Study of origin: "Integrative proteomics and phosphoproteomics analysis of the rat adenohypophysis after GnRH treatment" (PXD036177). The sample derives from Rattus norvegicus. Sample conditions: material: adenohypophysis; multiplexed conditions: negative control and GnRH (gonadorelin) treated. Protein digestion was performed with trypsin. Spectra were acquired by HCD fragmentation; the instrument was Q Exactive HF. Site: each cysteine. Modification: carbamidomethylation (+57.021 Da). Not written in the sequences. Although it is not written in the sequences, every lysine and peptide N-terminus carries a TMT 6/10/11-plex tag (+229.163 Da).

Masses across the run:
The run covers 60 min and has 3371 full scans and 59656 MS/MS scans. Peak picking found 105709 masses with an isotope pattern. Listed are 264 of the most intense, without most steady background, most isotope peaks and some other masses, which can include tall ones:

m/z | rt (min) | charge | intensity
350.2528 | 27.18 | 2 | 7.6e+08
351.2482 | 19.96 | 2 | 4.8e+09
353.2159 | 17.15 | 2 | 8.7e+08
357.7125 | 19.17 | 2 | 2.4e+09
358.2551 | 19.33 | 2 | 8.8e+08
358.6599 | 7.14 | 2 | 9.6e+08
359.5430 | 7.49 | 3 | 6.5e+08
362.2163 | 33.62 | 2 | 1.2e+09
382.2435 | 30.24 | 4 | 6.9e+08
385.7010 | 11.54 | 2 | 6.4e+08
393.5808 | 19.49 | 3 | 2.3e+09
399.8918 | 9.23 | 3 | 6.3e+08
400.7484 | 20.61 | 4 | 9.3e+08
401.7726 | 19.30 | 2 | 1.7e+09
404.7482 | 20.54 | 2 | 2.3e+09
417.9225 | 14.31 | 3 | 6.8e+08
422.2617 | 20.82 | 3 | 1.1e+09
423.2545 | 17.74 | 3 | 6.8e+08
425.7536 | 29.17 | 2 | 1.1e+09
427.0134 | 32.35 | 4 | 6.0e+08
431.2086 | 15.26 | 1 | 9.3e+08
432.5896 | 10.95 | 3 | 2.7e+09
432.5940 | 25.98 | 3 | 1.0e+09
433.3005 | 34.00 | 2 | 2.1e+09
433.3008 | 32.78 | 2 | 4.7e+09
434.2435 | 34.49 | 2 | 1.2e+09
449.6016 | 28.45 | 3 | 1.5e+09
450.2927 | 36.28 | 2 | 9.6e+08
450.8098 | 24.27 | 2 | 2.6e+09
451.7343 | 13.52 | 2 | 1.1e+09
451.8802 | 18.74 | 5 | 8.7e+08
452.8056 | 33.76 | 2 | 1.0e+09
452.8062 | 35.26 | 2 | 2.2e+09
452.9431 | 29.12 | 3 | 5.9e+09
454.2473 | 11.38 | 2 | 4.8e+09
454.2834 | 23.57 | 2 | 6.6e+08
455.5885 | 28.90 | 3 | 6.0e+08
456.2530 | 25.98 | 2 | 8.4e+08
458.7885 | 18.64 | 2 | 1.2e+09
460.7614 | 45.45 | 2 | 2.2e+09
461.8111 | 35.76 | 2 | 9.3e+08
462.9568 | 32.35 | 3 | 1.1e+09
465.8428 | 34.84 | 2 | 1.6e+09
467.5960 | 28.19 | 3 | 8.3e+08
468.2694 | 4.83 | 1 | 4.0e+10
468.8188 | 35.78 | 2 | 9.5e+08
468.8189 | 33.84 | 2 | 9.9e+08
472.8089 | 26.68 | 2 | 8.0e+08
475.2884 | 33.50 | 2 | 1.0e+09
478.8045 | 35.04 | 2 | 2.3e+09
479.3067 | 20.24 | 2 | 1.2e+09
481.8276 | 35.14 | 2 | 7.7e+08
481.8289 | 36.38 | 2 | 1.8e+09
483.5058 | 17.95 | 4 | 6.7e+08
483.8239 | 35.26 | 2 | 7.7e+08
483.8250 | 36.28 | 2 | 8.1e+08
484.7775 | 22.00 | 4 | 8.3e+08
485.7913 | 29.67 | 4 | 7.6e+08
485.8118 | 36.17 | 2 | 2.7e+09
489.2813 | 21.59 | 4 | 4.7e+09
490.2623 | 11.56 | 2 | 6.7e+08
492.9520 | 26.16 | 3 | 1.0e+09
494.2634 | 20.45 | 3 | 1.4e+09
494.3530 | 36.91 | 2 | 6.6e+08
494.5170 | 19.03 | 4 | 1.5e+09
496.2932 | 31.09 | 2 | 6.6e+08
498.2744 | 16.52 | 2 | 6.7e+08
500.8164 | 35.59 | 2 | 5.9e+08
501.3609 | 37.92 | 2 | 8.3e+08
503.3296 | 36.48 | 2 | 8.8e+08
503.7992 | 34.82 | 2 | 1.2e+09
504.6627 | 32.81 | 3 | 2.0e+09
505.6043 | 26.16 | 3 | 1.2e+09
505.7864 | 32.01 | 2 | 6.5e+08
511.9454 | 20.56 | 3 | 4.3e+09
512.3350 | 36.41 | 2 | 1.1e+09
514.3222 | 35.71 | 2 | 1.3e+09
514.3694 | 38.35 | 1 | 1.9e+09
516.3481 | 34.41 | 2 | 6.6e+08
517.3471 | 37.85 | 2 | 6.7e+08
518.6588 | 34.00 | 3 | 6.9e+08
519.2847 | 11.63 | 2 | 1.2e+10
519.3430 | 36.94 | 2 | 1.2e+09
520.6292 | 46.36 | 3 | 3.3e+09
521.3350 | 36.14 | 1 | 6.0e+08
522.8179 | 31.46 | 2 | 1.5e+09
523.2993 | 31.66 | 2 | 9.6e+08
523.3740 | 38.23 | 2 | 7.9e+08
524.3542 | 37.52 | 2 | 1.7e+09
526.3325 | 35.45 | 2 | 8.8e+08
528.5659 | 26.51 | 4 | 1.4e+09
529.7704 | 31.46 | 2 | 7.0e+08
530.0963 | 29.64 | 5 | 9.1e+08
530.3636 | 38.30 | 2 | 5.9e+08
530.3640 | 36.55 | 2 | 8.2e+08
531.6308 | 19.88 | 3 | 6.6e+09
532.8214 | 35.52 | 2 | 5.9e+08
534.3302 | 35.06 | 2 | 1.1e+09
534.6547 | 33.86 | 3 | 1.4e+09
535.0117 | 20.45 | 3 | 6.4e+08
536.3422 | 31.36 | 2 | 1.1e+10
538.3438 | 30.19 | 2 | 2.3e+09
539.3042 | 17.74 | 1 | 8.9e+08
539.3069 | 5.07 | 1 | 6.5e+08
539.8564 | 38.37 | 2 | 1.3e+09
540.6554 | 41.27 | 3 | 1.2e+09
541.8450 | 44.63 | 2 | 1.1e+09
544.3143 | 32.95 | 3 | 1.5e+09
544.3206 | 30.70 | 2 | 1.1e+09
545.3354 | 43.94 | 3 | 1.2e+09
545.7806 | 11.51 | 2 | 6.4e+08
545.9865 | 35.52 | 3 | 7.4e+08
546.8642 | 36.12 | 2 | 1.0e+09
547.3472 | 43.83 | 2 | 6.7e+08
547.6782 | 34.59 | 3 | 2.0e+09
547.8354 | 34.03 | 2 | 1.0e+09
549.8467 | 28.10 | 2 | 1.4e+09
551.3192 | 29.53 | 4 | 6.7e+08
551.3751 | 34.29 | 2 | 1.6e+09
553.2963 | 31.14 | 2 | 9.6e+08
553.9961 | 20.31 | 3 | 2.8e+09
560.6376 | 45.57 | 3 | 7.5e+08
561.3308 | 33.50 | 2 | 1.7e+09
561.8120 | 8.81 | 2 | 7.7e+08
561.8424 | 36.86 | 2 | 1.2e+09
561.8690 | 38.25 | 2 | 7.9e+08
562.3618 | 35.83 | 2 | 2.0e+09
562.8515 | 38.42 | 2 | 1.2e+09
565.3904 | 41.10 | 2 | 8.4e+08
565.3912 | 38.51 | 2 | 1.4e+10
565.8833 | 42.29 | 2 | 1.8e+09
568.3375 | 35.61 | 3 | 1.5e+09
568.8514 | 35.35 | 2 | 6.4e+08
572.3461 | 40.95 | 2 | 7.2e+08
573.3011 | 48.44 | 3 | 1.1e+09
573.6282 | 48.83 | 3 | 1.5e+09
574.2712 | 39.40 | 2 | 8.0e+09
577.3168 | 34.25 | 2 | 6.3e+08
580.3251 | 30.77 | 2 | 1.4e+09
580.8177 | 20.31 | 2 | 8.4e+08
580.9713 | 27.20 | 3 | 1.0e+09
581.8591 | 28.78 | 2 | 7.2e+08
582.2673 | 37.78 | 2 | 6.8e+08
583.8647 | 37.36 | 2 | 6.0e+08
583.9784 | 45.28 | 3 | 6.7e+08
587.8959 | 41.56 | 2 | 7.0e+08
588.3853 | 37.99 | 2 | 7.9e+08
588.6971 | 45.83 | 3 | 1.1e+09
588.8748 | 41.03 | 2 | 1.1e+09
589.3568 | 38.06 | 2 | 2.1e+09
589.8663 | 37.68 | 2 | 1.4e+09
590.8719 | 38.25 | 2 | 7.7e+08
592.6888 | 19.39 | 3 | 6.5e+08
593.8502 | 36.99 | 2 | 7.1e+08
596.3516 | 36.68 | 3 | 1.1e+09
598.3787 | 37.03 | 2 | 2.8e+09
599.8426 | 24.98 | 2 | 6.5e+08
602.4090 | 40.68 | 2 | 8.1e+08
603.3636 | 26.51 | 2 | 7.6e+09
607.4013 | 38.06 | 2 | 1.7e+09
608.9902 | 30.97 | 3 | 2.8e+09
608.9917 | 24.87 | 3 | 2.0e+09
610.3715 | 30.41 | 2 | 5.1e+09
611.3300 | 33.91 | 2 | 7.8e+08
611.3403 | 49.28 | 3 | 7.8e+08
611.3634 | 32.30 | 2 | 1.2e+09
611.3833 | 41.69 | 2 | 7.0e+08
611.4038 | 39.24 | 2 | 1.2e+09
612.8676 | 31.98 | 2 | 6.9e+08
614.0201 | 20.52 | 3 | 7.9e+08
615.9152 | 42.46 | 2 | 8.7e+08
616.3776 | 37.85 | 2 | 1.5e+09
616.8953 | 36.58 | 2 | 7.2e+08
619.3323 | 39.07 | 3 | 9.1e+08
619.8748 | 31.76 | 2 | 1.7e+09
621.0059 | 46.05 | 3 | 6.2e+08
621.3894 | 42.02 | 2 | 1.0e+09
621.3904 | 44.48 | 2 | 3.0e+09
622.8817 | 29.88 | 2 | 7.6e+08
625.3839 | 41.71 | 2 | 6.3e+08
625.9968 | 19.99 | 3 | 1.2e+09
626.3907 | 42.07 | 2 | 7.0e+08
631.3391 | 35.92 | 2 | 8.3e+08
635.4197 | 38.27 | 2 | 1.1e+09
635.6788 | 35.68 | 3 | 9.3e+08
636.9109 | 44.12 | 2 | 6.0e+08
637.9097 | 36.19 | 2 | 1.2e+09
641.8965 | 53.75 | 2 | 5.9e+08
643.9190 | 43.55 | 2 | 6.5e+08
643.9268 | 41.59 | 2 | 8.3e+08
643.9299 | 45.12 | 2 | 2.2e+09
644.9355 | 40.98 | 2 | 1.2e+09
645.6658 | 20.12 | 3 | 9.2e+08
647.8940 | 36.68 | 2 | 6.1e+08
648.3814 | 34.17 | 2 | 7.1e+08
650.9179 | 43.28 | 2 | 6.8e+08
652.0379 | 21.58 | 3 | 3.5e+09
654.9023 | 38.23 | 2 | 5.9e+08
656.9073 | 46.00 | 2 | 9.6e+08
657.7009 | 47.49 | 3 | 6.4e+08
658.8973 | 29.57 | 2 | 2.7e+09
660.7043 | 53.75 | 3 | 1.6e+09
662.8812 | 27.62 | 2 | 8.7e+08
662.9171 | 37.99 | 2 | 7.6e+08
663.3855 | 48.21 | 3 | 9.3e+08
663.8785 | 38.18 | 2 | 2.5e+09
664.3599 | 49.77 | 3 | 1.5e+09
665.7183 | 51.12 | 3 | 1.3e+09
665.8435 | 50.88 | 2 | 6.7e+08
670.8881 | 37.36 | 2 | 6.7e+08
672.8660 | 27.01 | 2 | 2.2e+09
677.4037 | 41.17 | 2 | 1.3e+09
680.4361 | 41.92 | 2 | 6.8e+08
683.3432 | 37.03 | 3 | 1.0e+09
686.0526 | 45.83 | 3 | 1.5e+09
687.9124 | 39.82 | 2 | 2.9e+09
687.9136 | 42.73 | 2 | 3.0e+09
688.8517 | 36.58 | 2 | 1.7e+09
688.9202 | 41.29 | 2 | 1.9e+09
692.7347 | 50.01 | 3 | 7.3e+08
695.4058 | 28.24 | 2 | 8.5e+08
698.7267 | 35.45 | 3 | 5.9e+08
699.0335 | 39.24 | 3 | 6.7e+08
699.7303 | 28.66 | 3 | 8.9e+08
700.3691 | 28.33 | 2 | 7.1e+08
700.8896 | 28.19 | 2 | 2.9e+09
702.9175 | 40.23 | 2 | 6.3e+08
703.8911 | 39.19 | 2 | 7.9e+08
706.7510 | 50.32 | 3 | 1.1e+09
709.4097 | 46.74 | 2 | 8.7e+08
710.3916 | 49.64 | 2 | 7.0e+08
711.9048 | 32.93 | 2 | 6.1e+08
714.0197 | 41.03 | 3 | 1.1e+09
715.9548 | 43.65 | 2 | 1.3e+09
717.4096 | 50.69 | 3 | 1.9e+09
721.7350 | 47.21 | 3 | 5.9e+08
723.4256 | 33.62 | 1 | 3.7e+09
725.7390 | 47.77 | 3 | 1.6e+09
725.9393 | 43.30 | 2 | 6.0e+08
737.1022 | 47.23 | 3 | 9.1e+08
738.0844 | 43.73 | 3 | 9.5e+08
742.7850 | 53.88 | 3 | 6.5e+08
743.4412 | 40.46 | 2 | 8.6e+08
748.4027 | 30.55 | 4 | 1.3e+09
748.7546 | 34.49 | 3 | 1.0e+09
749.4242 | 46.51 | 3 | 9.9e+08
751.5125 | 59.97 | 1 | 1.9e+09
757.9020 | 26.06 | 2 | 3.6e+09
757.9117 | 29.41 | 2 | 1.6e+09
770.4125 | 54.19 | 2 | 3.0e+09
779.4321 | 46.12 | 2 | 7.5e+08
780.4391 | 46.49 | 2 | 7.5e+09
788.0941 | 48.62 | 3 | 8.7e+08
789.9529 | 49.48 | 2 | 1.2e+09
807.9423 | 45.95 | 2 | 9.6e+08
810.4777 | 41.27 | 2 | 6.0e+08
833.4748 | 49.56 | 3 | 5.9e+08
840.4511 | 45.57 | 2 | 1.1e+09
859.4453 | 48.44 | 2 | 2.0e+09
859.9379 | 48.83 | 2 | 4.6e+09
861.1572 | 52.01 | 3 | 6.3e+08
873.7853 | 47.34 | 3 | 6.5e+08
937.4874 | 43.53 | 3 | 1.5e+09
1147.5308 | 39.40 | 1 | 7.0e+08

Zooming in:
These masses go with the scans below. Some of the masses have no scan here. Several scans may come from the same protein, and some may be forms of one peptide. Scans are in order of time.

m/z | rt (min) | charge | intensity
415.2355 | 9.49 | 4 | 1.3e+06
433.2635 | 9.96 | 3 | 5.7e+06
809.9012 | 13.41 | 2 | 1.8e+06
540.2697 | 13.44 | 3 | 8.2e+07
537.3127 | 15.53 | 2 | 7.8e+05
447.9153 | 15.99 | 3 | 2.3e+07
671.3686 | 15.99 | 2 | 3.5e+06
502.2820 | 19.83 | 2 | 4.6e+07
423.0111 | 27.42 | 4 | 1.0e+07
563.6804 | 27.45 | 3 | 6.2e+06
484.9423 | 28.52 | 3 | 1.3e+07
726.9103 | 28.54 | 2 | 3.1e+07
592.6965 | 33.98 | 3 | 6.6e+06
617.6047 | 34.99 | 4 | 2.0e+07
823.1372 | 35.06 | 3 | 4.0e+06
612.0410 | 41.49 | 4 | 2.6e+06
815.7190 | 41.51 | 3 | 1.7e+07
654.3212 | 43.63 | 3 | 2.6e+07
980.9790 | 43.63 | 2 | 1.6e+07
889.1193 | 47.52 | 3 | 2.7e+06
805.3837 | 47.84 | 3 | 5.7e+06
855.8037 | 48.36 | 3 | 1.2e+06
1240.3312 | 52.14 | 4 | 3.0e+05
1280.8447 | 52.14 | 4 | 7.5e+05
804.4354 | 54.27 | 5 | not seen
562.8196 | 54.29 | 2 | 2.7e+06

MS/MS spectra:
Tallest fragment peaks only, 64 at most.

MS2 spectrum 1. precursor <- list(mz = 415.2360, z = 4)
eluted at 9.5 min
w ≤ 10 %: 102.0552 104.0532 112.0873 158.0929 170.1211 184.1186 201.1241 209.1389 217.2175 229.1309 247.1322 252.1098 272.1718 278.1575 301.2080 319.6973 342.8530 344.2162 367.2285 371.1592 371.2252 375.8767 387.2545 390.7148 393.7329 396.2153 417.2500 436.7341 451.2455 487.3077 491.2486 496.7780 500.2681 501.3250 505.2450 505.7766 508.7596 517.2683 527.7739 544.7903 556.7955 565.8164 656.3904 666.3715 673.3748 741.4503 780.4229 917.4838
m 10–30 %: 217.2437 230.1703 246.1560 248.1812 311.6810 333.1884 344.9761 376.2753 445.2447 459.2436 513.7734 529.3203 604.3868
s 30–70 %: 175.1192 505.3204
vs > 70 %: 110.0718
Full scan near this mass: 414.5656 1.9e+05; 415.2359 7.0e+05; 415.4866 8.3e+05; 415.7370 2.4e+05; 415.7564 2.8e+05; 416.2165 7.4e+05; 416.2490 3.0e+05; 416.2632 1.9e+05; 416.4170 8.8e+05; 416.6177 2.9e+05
Proposed peptide: EGLHNHHVEK [0.99]
Source protein: Ig gamma-2B chain C region (Igh-1a, P20761)
Assigned peaks: 376.2753 y(1); 505.3204 y(2); 604.3868 y(3); 741.4503 y(4); 371.2252 y(4) 2+; 496.7780 y(6) 2+; 529.3203 b(3); 666.3715 b(4); 780.4229 b(5); 390.7148 b(5) 2+; 917.4838 b(6); 459.2436 b(6) 2+; 527.7739 b(7) 2+; 487.3077 y(2)-H2O; 556.7955 y(7)-NH3 2+; 501.3250 a(3); 252.1098 internal HN; 102.0552 imm E; 110.0718 imm H; 230.1703 cleaved tag

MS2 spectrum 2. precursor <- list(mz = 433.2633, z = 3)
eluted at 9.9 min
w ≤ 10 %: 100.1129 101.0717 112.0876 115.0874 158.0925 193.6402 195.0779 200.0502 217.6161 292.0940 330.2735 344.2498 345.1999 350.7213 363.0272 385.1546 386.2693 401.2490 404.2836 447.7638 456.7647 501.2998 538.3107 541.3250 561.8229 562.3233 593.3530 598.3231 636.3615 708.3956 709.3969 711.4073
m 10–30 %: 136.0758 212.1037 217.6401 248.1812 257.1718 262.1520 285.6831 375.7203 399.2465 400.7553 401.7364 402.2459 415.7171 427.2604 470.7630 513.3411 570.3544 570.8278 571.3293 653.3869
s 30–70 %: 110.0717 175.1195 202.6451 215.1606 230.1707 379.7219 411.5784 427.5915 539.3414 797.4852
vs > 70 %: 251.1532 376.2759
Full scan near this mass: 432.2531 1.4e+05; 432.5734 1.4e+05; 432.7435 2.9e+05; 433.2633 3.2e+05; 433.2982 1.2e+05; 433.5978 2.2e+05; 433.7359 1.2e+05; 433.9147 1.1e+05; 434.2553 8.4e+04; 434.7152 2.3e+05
Proposed peptide: RN[Deamidated]GGIGHK [0.90]
Source protein: Ig gamma-2B chain C region (Igh-1a, P20761)
Assigned peaks: 376.2759 y(1); 513.3411 y(2); 257.1718 y(2) 2+; 570.3544 y(3); 285.6831 y(3) 2+; 797.4852 y(6); 399.2465 y(6) 2+; 456.7647 y(7) 2+; 386.2693 b(1); 193.6402 b(1) 2+; 501.2998 b(2); 251.1532 b(2) 2+; 598.3231 b(4)-NH3; 711.4073 b(5)-NH3; 427.2604 precursor-H2O 3+; 427.5915 precursor-NH3 3+; 110.0717 imm H; 112.0876 imm R-NH3; 230.1707 cleaved tag

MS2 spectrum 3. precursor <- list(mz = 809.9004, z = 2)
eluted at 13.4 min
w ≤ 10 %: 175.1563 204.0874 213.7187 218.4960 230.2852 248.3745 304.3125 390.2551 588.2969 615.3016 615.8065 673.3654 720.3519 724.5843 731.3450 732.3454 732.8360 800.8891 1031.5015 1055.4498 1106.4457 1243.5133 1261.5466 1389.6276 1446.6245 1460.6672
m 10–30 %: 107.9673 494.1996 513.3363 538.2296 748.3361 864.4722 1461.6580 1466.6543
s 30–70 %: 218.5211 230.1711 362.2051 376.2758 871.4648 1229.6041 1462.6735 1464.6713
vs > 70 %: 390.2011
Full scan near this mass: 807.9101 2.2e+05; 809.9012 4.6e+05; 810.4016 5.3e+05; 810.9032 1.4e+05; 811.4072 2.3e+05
Proposed peptide: CPTCPTCHK [0.99]
Source protein: Ig gamma-2B chain C region (Igh-1a, P20761)
Assigned peaks: 376.2758 y(1); 513.3363 y(2); 673.3654 y(3); 871.4648 y(5); 1031.5015 y(6); 1229.6041 y(8); 615.3016 y(8) 2+; 390.2011 b(1); 588.2969 b(3); 748.3361 b(4); 1106.4457 b(7); 1243.5133 b(8); 362.2051 a(1); 800.8891 precursor-H2O 2+; 230.1711 cleaved tag; 615.8065 y(8) 2+ M+1

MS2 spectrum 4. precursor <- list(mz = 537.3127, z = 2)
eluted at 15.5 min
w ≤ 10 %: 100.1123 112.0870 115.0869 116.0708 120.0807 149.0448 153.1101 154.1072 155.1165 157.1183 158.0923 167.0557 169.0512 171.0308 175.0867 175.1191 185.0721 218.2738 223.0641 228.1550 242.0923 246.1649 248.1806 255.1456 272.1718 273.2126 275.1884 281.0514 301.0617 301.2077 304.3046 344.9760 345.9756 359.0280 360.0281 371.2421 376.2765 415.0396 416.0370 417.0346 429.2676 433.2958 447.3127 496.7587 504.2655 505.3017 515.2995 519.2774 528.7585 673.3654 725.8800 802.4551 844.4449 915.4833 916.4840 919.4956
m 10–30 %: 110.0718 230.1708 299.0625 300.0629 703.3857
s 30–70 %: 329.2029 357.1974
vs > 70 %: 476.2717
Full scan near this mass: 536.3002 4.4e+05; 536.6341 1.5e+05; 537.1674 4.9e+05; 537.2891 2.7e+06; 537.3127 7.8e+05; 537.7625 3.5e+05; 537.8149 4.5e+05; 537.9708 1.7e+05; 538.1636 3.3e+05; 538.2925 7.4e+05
Proposed peptide: AATTEVPR [0.90]
Source protein: Armadillo repeat containing, X-linked 2 (Armcx2, A0A8I5ZLU9)
Assigned peaks: 175.1191 y(1); 272.1718 y(2); 371.2421 y(3); 301.2077 b(1); 703.3857 b(5); 802.4551 b(6); 158.0923 y(1)-NH3; 255.1456 y(2)-NH3; 273.2126 a(1); 112.0870 imm R-NH3; 230.1708 cleaved tag

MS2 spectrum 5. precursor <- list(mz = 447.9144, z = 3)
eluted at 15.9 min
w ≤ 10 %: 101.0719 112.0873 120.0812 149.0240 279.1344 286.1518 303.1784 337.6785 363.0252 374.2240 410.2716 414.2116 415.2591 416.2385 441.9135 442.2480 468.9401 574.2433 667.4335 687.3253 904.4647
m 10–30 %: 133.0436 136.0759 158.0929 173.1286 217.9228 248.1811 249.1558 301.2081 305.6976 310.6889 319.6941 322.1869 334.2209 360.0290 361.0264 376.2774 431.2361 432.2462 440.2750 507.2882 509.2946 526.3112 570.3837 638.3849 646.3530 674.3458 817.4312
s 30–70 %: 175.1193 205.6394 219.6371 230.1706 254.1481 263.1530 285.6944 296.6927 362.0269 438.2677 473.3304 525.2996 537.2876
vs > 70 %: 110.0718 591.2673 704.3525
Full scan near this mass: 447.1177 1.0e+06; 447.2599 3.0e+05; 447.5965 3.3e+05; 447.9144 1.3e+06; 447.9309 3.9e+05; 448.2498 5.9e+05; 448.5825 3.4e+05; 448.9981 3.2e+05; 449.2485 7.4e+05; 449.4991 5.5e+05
Proposed peptide: AHSLLCQQR [0.99]
Source protein: 7-methylguanosine phosphate-specific 5'-nucleotidase (Nt5c3b, Q6AYP7)
Assigned peaks: 175.1193 y(1); 303.1784 y(2); 431.2361 y(3); 591.2673 y(4); 704.3525 y(5); 817.4312 y(6); 904.4647 y(7); 301.2081 b(1); 438.2677 b(2); 219.6371 b(2) 2+; 525.2996 b(3); 263.1530 b(3) 2+; 638.3849 b(4); 319.6941 b(4) 2+; 158.0929 y(1)-NH3; 286.1518 y(2)-NH3; 414.2116 y(3)-NH3; 574.2433 y(4)-NH3; 687.3253 y(5)-NH3; 507.2882 b(3)-H2O; 254.1481 b(3)-H2O 2+; 310.6889 b(4)-H2O 2+; 410.2716 a(2); 441.9135 precursor-H2O 3+; 101.0719 imm Q; 110.0718 imm H; 112.0873 imm R-NH3; 133.0436 imm C(cam); 230.1706 cleaved tag; 442.2480 precursor-H2O 3+ M+1

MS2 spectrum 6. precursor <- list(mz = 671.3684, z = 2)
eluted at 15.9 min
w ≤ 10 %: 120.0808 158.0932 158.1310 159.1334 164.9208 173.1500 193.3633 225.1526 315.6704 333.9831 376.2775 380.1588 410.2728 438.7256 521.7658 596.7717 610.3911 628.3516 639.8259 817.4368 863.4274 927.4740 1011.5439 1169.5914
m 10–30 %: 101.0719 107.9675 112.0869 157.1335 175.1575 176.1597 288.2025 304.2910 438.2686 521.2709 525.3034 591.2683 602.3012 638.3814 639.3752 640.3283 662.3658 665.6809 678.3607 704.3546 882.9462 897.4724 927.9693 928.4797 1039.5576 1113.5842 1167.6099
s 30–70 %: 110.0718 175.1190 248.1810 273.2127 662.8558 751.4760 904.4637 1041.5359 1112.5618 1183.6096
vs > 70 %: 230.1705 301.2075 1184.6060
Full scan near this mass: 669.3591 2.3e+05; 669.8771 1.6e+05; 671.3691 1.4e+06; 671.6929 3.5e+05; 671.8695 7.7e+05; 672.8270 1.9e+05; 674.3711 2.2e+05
Same neutral mass as scan 5, at another charge and at about the same time. Shared peaks include scan 5's b(2), b(3), b(4), y(1), y(4), y(5), y(6) and y(7).
Proposed peptide: AHSLLCQQR [0.99]
Source protein: 7-methylguanosine phosphate-specific 5'-nucleotidase (Nt5c3b, Q6AYP7)
Assigned peaks: 175.1190 y(1); 591.2683 y(4); 704.3546 y(5); 817.4368 y(6); 904.4637 y(7); 1041.5359 y(8); 521.2709 y(8) 2+; 301.2075 b(1); 438.2686 b(2); 525.3034 b(3); 638.3814 b(4); 751.4760 b(5); 1039.5576 b(7); 1167.6099 b(8); 158.0932 y(1)-NH3; 273.2127 a(1); 410.2728 a(2); 610.3911 a(4); 662.3658 precursor-H2O 2+; 662.8558 precursor-NH3 2+; 101.0719 imm Q; 110.0718 imm H; 112.0869 imm R-NH3; 230.1705 cleaved tag

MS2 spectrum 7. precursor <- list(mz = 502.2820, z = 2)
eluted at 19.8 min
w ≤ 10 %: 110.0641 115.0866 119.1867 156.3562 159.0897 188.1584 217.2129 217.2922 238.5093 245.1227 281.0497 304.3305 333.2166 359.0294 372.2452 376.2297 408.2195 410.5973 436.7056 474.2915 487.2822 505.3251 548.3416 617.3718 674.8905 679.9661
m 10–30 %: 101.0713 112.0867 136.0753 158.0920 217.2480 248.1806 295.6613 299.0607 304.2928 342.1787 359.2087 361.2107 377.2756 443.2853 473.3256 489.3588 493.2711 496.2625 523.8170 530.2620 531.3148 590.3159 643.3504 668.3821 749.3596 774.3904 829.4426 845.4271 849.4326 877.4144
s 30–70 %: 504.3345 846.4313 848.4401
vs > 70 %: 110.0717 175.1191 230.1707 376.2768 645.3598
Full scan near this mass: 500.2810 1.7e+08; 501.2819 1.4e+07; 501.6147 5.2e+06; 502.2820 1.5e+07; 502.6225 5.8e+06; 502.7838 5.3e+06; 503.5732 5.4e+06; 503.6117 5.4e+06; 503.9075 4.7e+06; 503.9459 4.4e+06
Proposed peptide: MLGNPSR [0.95]
Source protein: Peptidyl-prolyl cis-trans isomerase FKBP8 (Fkbp8, Q3B7U9)
Assigned peaks: 175.1191 y(1); 359.2087 y(3); 530.2620 y(5); 643.3504 y(6); 361.2107 b(1); 474.2915 b(2); 531.3148 b(3); 645.3598 b(4); 829.4426 b(6); 158.0920 y(1)-NH3; 245.1227 y(2)-NH3; 342.1787 y(3)-NH3; 333.2166 a(1); 493.2711 precursor-H2O 2+; 112.0867 imm R-NH3; 230.1707 cleaved tag

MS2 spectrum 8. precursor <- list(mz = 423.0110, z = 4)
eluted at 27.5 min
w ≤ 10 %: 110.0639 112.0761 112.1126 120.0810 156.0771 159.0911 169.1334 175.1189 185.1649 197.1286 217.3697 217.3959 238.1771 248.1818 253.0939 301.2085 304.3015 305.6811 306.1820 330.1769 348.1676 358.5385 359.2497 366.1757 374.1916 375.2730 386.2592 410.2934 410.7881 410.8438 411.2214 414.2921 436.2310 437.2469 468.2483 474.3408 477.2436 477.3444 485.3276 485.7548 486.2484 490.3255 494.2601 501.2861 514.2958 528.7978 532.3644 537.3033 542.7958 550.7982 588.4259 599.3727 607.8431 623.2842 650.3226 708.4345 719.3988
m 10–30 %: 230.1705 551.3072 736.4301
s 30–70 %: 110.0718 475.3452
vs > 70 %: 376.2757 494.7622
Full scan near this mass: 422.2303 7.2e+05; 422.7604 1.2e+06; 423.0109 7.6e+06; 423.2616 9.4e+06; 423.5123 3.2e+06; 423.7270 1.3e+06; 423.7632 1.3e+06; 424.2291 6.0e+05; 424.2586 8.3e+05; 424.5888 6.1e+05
Proposed peptide: ALANHHDLLVK [0.99]
Source protein: Armadillo repeat containing, X-linked 2 (Armcx2, A0A8I5ZLU9)
Assigned peaks: 376.2757 y(1); 475.3452 y(2); 238.1771 y(2) 2+; 588.4259 y(3); 301.2085 b(1); 414.2921 b(2); 485.3276 b(3); 599.3727 b(4); 736.4301 b(5); 437.2469 b(6) 2+; 494.7622 b(7) 2+; 330.1769 b(7) 3+; 551.3072 b(8) 2+; 607.8431 b(9) 2+; 359.2497 y(1)-NH3; 719.3988 b(5)-NH3; 485.7548 b(7)-H2O 2+; 486.2484 b(7)-NH3 2+; 542.7958 b(8)-NH3 2+; 708.4345 a(5); 253.0939 internal HD; 366.1757 internal HDL; 436.2310 internal LANH; 110.0718 imm H; 230.1705 cleaved tag

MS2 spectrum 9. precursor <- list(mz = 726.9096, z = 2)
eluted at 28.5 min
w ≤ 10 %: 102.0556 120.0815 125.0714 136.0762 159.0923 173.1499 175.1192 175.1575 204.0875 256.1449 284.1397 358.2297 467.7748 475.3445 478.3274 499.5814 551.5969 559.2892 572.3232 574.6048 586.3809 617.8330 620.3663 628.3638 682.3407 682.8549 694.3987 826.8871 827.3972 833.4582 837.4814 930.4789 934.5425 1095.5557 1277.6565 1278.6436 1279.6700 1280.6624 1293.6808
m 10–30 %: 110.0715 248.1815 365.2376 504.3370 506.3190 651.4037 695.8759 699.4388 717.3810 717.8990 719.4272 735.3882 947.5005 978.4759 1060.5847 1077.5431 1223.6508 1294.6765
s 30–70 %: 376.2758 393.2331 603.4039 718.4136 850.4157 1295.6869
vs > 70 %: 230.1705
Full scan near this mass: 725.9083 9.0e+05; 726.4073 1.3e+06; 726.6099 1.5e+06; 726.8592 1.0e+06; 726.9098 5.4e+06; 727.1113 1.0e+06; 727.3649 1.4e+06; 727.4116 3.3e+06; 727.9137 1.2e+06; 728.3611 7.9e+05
Proposed peptide: YLNDDQVK [0.99]
Source protein: Splicing factor U2AF subunit (U2af2, F2Z3T9)
Assigned peaks: 376.2758 y(1); 475.3445 y(2); 603.4039 y(3); 833.4582 y(5); 947.5005 y(6); 1060.5847 y(7); 393.2331 b(1); 506.3190 b(2); 620.3663 b(3); 735.3882 b(4); 850.4157 b(5); 978.4759 b(6); 1077.5431 b(7); 586.3809 y(3)-NH3; 930.4789 y(6)-NH3; 717.3810 b(4)-H2O; 365.2376 a(1); 478.3274 a(2); 717.8990 precursor-H2O 2+; 136.0762 imm Y; 230.1705 cleaved tag

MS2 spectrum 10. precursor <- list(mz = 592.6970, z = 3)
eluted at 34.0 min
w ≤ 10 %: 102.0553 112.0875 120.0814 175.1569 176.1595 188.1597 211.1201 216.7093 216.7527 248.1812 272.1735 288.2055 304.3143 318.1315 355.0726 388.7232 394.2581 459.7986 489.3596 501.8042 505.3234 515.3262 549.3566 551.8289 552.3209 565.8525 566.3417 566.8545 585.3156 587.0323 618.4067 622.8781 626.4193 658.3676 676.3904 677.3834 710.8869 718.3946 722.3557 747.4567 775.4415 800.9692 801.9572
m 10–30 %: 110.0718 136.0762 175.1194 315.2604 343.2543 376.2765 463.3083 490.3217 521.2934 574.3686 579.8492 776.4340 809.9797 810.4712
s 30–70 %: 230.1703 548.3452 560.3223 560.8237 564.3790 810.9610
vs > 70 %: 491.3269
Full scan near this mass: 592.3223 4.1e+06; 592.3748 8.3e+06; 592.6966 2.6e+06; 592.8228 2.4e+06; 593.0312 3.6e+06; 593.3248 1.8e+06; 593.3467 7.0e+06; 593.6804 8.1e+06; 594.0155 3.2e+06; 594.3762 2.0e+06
Proposed peptide: KAELEELEK [0.90]
Source protein: Coiled-coil domain containing 88C (Ccdc88c, A0A8I5ZTX2)
Assigned peaks: 376.2765 y(1); 505.3234 y(2); 618.4067 y(3); 747.4567 y(4); 394.2581 b(3) 2+; 515.3262 b(5) 2+; 579.8492 b(6) 2+; 587.0323 precursor-NH3 3+; 102.0553 imm E; 230.1703 cleaved tag

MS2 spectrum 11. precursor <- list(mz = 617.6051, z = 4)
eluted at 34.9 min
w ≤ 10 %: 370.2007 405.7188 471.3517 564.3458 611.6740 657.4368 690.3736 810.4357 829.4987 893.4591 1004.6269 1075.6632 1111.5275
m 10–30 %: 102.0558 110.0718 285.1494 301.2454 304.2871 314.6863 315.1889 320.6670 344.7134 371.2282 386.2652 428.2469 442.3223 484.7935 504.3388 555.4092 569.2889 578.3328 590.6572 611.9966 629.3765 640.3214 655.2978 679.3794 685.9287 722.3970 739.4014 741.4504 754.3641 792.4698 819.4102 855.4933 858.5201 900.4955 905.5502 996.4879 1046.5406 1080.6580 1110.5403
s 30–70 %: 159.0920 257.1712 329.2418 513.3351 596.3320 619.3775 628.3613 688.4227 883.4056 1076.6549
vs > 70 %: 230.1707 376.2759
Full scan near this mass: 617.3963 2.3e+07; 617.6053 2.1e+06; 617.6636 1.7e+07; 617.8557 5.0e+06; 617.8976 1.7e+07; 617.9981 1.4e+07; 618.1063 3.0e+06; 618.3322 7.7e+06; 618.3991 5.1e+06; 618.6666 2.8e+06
Proposed peptide: HSDAVATWLKPDPSQK [0.99]
Source protein: Osteopontin (Spp1, P08721)
Assigned peaks: 376.2759 y(1); 504.3388 y(2); 688.4227 y(4); 344.7134 y(4) 2+; 900.4955 y(6); 629.3765 y(7) 2+; 685.9287 y(8) 2+; 829.4987 y(10) 2+; 569.2889 b(3); 285.1494 b(3) 2+; 640.3214 b(4); 320.6670 b(4) 2+; 739.4014 b(5); 370.2007 b(5) 2+; 810.4357 b(6); 405.7188 b(6) 2+; 905.5502 y(12)-H2O 2+; 893.4591 b(7)-H2O; 110.0718 imm H; 159.0920 imm W; 230.1707 cleaved tag
Likely co-fragmented peptide: M[Oxidation]DYVEINIDHK, 3+, precursor 617.66. Ions: 513.3351 y(2); 628.3613 y(3); 655.2978 b(3); 741.4504 y(4); 754.3641 b(4); 855.4933 y(5); 883.4056 b(5); 996.4879 b(6); 1110.5403 b(7)

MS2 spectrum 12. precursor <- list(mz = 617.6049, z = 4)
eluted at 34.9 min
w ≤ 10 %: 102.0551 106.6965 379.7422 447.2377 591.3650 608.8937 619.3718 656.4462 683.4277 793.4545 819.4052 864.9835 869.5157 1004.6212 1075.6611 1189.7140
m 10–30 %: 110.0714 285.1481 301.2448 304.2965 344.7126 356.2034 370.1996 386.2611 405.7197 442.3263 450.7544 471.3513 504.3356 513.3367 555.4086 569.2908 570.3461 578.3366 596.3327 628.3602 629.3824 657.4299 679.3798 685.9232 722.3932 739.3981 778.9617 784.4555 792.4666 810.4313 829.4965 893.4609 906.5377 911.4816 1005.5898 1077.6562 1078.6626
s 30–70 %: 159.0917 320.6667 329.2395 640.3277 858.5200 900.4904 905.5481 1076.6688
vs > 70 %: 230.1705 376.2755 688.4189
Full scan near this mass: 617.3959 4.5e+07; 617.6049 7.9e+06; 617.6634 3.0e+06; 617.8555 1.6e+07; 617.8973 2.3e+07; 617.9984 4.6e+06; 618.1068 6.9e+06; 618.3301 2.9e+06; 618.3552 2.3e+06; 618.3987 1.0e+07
Same precursor as scan 11 and at about the same time. The peaks in common include scan 11's y(1), y(2), y(4), y(4) 2+, y(6), y(7) 2+, y(8) 2+ and y(10) 2+.
Proposed peptide: HSDAVATWLKPDPSQK [0.99]
Source protein: Osteopontin (Spp1, P08721)
Assigned peaks: 376.2755 y(1); 504.3356 y(2); 591.3650 y(3); 688.4189 y(4); 344.7126 y(4) 2+; 900.4904 y(6); 450.7544 y(6) 2+; 629.3824 y(7) 2+; 685.9232 y(8) 2+; 778.9617 y(9) 2+; 829.4965 y(10) 2+; 569.2908 b(3); 285.1481 b(3) 2+; 640.3277 b(4); 320.6667 b(4) 2+; 739.3981 b(5); 370.1996 b(5) 2+; 810.4313 b(6); 405.7197 b(6) 2+; 911.4816 b(7); 784.4555 b(10) 2+; 905.5481 y(12)-H2O 2+; 893.4609 b(7)-H2O; 447.2377 b(7)-H2O 2+; 471.3513 internal LK; 570.3461 internal KPD; 657.4299 internal WLK; 683.4277 internal LKPD; 110.0714 imm H; 159.0917 imm W; 230.1705 cleaved tag

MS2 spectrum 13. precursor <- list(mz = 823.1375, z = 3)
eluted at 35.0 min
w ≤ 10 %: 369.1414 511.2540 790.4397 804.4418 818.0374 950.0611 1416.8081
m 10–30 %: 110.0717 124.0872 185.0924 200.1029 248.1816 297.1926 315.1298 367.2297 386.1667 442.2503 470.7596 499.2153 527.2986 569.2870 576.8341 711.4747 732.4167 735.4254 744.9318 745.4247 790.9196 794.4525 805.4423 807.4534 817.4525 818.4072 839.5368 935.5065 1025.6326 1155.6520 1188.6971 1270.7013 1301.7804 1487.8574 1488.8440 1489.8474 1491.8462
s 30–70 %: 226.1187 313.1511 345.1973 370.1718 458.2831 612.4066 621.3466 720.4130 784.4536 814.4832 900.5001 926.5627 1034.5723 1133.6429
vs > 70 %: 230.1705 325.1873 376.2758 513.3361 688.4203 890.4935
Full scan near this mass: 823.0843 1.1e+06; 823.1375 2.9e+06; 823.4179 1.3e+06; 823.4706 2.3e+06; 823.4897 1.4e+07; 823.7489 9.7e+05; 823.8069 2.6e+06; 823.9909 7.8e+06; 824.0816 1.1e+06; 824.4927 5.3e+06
Same neutral mass as scan 12, at another charge and at about the same time. Shared peaks include that scan's b(3), b(10) 2+, y(1), y(4) and y(6).
Proposed peptide: HSDAVATWLKPDPSQK [0.90]
Source protein: Osteopontin (Spp1, P08721)
Assigned peaks: 376.2758 y(1); 688.4203 y(4); 900.5001 y(6); 950.0611 y(13) 2+; 367.2297 b(1); 569.2870 b(3); 784.4536 b(10) 2+; 890.4935 b(12) 2+; 817.4525 precursor-NH3 3+; 313.1511 internal PSQ; 110.0717 imm H; 230.1705 cleaved tag
Likely co-fragmented peptide: DLYVSQVVHK, 2+, precursor 823.49. Ions: 458.2831 b(2); 513.3361 y(2); 612.4066 y(3); 621.3466 b(3); 711.4747 y(4); 720.4130 b(4); 839.5368 y(5); 926.5627 y(6); 935.5065 b(6); 1025.6326 y(7); 1034.5723 b(7); 1133.6429 b(8); 1188.6971 y(8); 1270.7013 b(9); 1301.7804 y(9)

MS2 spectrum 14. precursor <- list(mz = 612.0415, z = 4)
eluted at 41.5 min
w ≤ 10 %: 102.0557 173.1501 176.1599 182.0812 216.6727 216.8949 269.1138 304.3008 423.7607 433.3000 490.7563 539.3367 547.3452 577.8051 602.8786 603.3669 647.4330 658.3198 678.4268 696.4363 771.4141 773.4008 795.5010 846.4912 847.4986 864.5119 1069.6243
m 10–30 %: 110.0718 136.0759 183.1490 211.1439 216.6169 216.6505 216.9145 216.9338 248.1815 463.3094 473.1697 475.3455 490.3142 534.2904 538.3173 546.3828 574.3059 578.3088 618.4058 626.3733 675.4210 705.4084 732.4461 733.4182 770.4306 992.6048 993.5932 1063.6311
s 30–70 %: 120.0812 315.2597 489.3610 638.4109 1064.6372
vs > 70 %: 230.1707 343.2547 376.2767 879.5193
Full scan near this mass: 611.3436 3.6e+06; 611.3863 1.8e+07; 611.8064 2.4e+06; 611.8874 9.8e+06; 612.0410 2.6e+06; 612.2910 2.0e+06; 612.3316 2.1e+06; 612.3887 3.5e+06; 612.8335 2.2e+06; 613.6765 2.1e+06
Proposed peptide: NTEPVM[Oxidation]DSDGSFFM[Oxidation]YSK [0.90]
Source protein: Ig gamma-2B chain C region (Igh-1a, P20761)
Assigned peaks: 376.2767 y(1); 463.3094 y(2); 626.3733 y(3); 574.3059 b(3); 770.4306 b(5); 102.0557 imm E; 120.0812 imm F; 136.0759 imm Y; 230.1707 cleaved tag

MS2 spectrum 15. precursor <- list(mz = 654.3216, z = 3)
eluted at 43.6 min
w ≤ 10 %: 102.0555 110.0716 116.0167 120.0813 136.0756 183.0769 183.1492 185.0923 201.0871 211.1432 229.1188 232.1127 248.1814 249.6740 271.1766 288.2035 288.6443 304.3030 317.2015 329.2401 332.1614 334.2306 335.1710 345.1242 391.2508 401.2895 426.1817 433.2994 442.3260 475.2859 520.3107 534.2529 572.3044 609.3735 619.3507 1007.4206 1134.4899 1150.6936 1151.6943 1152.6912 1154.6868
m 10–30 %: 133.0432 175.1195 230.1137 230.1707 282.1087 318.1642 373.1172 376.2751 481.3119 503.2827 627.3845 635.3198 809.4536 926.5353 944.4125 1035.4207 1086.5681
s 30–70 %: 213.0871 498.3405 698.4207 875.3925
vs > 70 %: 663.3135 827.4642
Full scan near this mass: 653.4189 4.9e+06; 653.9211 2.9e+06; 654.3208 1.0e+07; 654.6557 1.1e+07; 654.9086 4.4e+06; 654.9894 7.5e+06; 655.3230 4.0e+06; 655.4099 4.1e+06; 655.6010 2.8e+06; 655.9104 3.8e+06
Proposed peptide: SWCPDCVEAEPIIR [0.99]
Source protein: Thioredoxin domain-containing protein 17 (Txndc17, B0K010)
Assigned peaks: 175.1195 y(1); 288.2035 y(2); 401.2895 y(3); 498.3405 y(4); 249.6740 y(4) 2+; 627.3845 y(5); 698.4207 y(6); 827.4642 y(7); 926.5353 y(8); 1086.5681 y(9); 317.2015 b(1); 503.2827 b(2); 663.3135 b(3); 875.3925 b(5); 1035.4207 b(6); 1134.4899 b(7); 271.1766 y(2)-NH3; 481.3119 y(4)-NH3; 609.3735 y(5)-H2O; 809.4536 y(7)-H2O; 475.2859 a(2); 635.3198 a(3); 183.0769 internal EA-H2O; 183.1492 internal PI-CO; 185.0923 internal PD-CO; 201.0871 internal EA; 211.1432 internal PI; 213.0871 internal PD; 229.1188 internal VE; 373.1172 internal CPD; 102.0555 imm E; 133.0432 imm C(cam); 230.1707 cleaved tag

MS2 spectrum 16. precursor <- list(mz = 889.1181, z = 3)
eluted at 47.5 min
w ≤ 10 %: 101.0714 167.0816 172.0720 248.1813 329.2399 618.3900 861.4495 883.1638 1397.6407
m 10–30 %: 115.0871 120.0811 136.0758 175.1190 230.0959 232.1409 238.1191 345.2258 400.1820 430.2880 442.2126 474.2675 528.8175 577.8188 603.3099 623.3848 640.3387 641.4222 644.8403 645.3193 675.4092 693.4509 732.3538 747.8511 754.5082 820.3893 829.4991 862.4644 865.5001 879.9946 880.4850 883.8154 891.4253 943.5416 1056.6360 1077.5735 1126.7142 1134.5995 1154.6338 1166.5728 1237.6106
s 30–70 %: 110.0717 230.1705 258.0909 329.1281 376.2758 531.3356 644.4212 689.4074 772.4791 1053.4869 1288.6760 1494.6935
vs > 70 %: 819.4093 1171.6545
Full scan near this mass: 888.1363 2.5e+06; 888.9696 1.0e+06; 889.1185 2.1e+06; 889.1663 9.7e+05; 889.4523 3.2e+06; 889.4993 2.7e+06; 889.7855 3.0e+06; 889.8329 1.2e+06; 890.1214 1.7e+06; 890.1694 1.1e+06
Proposed peptide: TVTLQGNLDPCALYASEEEIGR [0.99]
Source protein: Uroporphyrinogen decarboxylase (Urod, A0A9K3Y7K6)
Assigned peaks: 175.1190 y(1); 232.1409 y(2); 345.2258 y(3); 474.2675 y(4); 603.3099 y(5); 732.3538 y(6); 1053.4869 y(9); 1166.5728 y(10); 1237.6106 y(11); 1397.6407 y(12); 1494.6935 y(13); 747.8511 y(13) 2+; 430.2880 b(2); 531.3356 b(3); 644.4212 b(4); 772.4791 b(5); 829.4991 b(6); 943.5416 b(7); 1056.6360 b(8); 1171.6545 b(9); 1154.6338 b(9)-NH3; 172.0720 internal GN; 230.0959 internal PC-CO; 258.0909 internal PC; 329.1281 internal PCA; 400.1820 internal GNLD; 442.2126 internal PCAL; 101.0714 imm Q; 136.0758 imm Y; 230.1705 cleaved tag

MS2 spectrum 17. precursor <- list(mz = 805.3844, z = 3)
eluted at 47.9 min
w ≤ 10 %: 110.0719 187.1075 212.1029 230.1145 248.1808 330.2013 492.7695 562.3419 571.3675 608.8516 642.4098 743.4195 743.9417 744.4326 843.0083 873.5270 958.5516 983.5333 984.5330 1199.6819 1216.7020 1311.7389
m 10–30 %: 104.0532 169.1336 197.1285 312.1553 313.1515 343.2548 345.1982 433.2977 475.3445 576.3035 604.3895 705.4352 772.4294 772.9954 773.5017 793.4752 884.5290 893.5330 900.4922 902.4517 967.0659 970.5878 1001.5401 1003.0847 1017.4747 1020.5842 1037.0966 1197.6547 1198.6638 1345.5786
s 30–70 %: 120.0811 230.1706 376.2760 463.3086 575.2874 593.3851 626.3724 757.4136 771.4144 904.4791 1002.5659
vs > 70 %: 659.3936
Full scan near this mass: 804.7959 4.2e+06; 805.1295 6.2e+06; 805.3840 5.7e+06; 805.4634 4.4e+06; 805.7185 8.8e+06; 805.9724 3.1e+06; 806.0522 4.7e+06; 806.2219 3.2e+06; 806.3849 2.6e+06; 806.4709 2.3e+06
Relative to scan 14, the neutral mass is about 31.01 Da lighter. Shared peaks include that scan's y(1), y(2) and y(3).
Proposed peptide: N[Deamidated]TEPVMDSDGSFFMYSK [0.99]
Source protein: Ig gamma-2B chain C region (Igh-1a, P20761)
Assigned peaks: 376.2760 y(1); 463.3086 y(2); 626.3724 y(3); 757.4136 y(4); 904.4791 y(5); 345.1982 b(1); 575.2874 b(3); 771.4144 b(5); 902.4517 b(6); 1017.4747 b(7); 1345.5786 b(11)-H2O; 743.4195 a(5); 104.0532 imm M; 120.0811 imm F; 230.1706 cleaved tag

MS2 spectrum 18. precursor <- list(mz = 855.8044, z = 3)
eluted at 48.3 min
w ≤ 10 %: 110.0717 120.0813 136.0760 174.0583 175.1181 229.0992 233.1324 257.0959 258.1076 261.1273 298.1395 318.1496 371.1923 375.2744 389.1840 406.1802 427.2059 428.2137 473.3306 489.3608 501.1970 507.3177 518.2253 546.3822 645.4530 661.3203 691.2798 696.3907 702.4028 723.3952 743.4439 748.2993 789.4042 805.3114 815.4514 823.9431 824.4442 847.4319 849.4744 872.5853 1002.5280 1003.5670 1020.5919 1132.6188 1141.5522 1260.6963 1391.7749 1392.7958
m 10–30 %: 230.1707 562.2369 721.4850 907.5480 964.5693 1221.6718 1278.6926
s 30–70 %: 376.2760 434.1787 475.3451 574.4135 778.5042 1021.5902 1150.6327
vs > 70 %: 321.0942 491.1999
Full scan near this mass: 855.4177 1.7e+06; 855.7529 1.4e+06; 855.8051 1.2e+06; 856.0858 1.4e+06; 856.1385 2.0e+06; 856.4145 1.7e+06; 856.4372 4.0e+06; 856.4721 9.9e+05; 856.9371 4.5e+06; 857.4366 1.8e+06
Proposed peptide: VMDDVM[Oxidation]ASNLNSAVQVVGLK picked at isotope +1 [0.60]
Source protein: Armadillo repeat containing, X-linked 2 (Armcx2, A0A8I5ZLU9), if the peptide is right
Assigned peaks: 376.2760 y(1); 489.3608 y(2); 546.3822 y(3); 645.4530 y(4); 872.5853 y(6); 789.4042 b(5); 230.1707 cleaved tag

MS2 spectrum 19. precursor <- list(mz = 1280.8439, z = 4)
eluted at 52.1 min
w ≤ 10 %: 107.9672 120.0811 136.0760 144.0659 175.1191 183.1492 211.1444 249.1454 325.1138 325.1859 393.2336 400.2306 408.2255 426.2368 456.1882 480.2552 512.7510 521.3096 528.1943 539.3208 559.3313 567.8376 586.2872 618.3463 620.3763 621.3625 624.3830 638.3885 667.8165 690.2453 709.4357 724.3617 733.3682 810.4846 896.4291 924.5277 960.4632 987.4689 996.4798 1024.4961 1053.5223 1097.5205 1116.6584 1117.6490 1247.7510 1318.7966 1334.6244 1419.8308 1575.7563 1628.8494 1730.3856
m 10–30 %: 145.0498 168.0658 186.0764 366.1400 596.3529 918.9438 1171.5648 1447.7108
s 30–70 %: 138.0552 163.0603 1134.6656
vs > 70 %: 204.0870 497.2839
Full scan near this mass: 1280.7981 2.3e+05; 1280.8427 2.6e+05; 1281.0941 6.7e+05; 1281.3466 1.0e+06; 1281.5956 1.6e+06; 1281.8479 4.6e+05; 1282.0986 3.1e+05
Proposed peptide: no confident match

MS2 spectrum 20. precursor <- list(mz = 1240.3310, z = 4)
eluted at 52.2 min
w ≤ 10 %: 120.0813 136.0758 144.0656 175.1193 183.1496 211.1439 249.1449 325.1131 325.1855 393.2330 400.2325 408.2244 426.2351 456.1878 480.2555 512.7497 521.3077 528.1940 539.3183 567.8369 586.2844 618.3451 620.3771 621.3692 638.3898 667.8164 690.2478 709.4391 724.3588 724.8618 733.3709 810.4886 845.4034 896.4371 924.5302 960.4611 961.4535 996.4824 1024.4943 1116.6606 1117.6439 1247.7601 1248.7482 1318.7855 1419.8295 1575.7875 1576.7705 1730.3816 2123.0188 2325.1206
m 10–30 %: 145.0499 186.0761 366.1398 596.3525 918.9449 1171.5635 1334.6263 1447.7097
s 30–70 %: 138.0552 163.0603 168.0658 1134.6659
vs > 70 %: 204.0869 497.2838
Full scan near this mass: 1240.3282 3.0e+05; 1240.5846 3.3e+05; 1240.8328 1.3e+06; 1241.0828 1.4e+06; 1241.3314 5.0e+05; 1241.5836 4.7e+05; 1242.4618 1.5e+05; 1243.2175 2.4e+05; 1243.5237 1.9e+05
Proposed peptide: no reliable match

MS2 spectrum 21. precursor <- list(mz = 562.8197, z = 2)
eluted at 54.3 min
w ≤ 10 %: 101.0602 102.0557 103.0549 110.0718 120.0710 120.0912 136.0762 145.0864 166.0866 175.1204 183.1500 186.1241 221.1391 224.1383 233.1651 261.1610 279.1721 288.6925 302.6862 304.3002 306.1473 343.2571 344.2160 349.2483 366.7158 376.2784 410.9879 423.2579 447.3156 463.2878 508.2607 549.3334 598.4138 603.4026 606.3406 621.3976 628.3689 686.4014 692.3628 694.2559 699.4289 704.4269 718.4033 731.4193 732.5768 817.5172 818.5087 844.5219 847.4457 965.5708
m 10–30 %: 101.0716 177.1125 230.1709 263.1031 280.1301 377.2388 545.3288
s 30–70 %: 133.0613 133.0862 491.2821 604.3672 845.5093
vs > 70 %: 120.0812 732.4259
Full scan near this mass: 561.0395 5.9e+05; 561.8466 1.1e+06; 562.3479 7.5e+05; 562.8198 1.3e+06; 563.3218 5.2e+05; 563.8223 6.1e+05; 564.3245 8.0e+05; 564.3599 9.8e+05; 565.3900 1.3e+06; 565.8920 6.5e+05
Proposed peptide: NFLQLFN [0.98]
Source protein: ATP-binding cassette, subfamily G (WHITE), member 3 (Gbp6, A0A8I6A6V0)
Assigned peaks: 133.0613 y(1); 280.1301 y(2); 344.2160 b(1); 491.2821 b(2); 604.3672 b(3); 732.4259 b(4); 845.5093 b(5); 263.1031 y(2)-NH3; 463.2878 a(2); 704.4269 a(4); 817.5172 a(5); 233.1651 internal FL-CO; 261.1610 internal FL; 101.0716 imm Q; 120.0812 imm F; 230.1709 cleaved tag

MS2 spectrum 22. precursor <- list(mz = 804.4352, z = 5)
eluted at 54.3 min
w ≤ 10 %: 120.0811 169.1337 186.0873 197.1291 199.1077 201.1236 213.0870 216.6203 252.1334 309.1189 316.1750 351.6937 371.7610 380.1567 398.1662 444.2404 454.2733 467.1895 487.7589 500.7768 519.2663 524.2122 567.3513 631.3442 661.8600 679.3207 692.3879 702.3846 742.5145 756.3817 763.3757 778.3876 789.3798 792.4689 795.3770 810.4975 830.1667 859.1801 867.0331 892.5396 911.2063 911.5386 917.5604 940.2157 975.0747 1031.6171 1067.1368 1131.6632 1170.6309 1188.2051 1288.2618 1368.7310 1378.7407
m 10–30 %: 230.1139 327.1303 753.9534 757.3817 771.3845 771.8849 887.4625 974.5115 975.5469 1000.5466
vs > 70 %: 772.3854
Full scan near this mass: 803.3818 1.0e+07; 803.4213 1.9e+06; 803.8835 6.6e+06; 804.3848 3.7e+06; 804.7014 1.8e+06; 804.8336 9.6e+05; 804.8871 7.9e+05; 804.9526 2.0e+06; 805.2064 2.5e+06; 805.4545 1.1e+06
Proposed peptide: AMQAAGQIPATALLPTMTPDGLAVTPTPVPVVGSQMTR [0.60]
Source protein: Splicing factor U2AF subunit (U2af2, F2Z3T9), if the peptide is right
Assigned peaks: 679.3207 y(6); 778.3876 y(7); 974.5115 y(9); 487.7589 y(9) 2+; 1170.6309 y(11); 1368.7310 y(13); 631.3442 b(4); 702.3846 b(5); 887.4625 b(7); 1000.5466 b(8)

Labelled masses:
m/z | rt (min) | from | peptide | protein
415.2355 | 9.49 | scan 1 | EGLHNHHVEK | Igh-1a
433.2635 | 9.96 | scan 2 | RN[Deamidated]GGIGHK | Igh-1a
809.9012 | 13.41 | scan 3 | CPTCPTCHK | Igh-1a
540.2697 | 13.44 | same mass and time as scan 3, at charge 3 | CPTCPTCHK | Igh-1a
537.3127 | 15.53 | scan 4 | AATTEVPR | Armcx2
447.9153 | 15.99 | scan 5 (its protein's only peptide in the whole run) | AHSLLCQQR | Nt5c3b (rests on one peptide)
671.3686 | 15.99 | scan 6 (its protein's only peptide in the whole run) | AHSLLCQQR | Nt5c3b (rests on one peptide)
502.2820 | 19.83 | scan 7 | MLGNPSR | Fkbp8
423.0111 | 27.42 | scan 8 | ALANHHDLLVK | Armcx2
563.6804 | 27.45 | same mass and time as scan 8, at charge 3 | ALANHHDLLVK | Armcx2
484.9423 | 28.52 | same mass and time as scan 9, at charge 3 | YLNDDQVK | U2af2
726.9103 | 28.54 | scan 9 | YLNDDQVK | U2af2
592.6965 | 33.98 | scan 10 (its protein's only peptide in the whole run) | KAELEELEK | Ccdc88c (rests on one peptide)
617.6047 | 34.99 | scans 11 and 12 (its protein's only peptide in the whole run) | HSDAVATWLKPDPSQK | Spp1 (rests on one peptide)
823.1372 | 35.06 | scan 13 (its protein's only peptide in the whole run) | HSDAVATWLKPDPSQK | Spp1 (rests on one peptide)
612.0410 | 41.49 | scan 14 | NTEPVM[Oxidation]DSDGSFFM[Oxidation]YSK | Igh-1a
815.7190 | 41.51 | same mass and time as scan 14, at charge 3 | NTEPVM[Oxidation]DSDGSFFM[Oxidation]YSK | Igh-1a
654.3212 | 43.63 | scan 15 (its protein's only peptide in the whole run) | SWCPDCVEAEPIIR | Txndc17 (rests on one peptide)
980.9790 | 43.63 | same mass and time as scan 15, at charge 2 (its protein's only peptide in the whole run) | SWCPDCVEAEPIIR | Txndc17 (rests on one peptide)
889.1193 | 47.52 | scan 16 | TVTLQGNLDPCALYASEEEIGR | Urod
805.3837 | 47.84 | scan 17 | N[Deamidated]TEPVMDSDGSFFMYSK | Igh-1a
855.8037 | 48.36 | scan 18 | VMDDVM[Oxidation]ASNLNSAVQVVGLK picked at isotope +1 (uncertain) | Armcx2, if the peptide is right
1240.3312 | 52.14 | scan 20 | not assigned | -
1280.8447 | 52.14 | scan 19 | not assigned | -
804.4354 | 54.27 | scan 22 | AMQAAGQIPATALLPTMTPDGLAVTPTPVPVVGSQMTR (uncertain) | U2af2, if the peptide is right
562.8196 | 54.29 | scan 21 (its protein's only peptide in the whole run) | NFLQLFN | Gbp6 (rests on one peptide)

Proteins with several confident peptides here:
- Scans 1, 2, 3, 14 and 17: 4 peptides of Ig gamma-2B chain C region (Igh-1a, P20761). These scans cover residues 98-114, 279-295 and 316-325 of its 333 residues.
- Scans 4 and 8: 2 peptides of Armadillo repeat containing, X-linked 2 (Armcx2, A0A8I5ZLU9). These scans cover residues 341-348 and 750-760 of its 770 residues. Scan 18 may belong here too.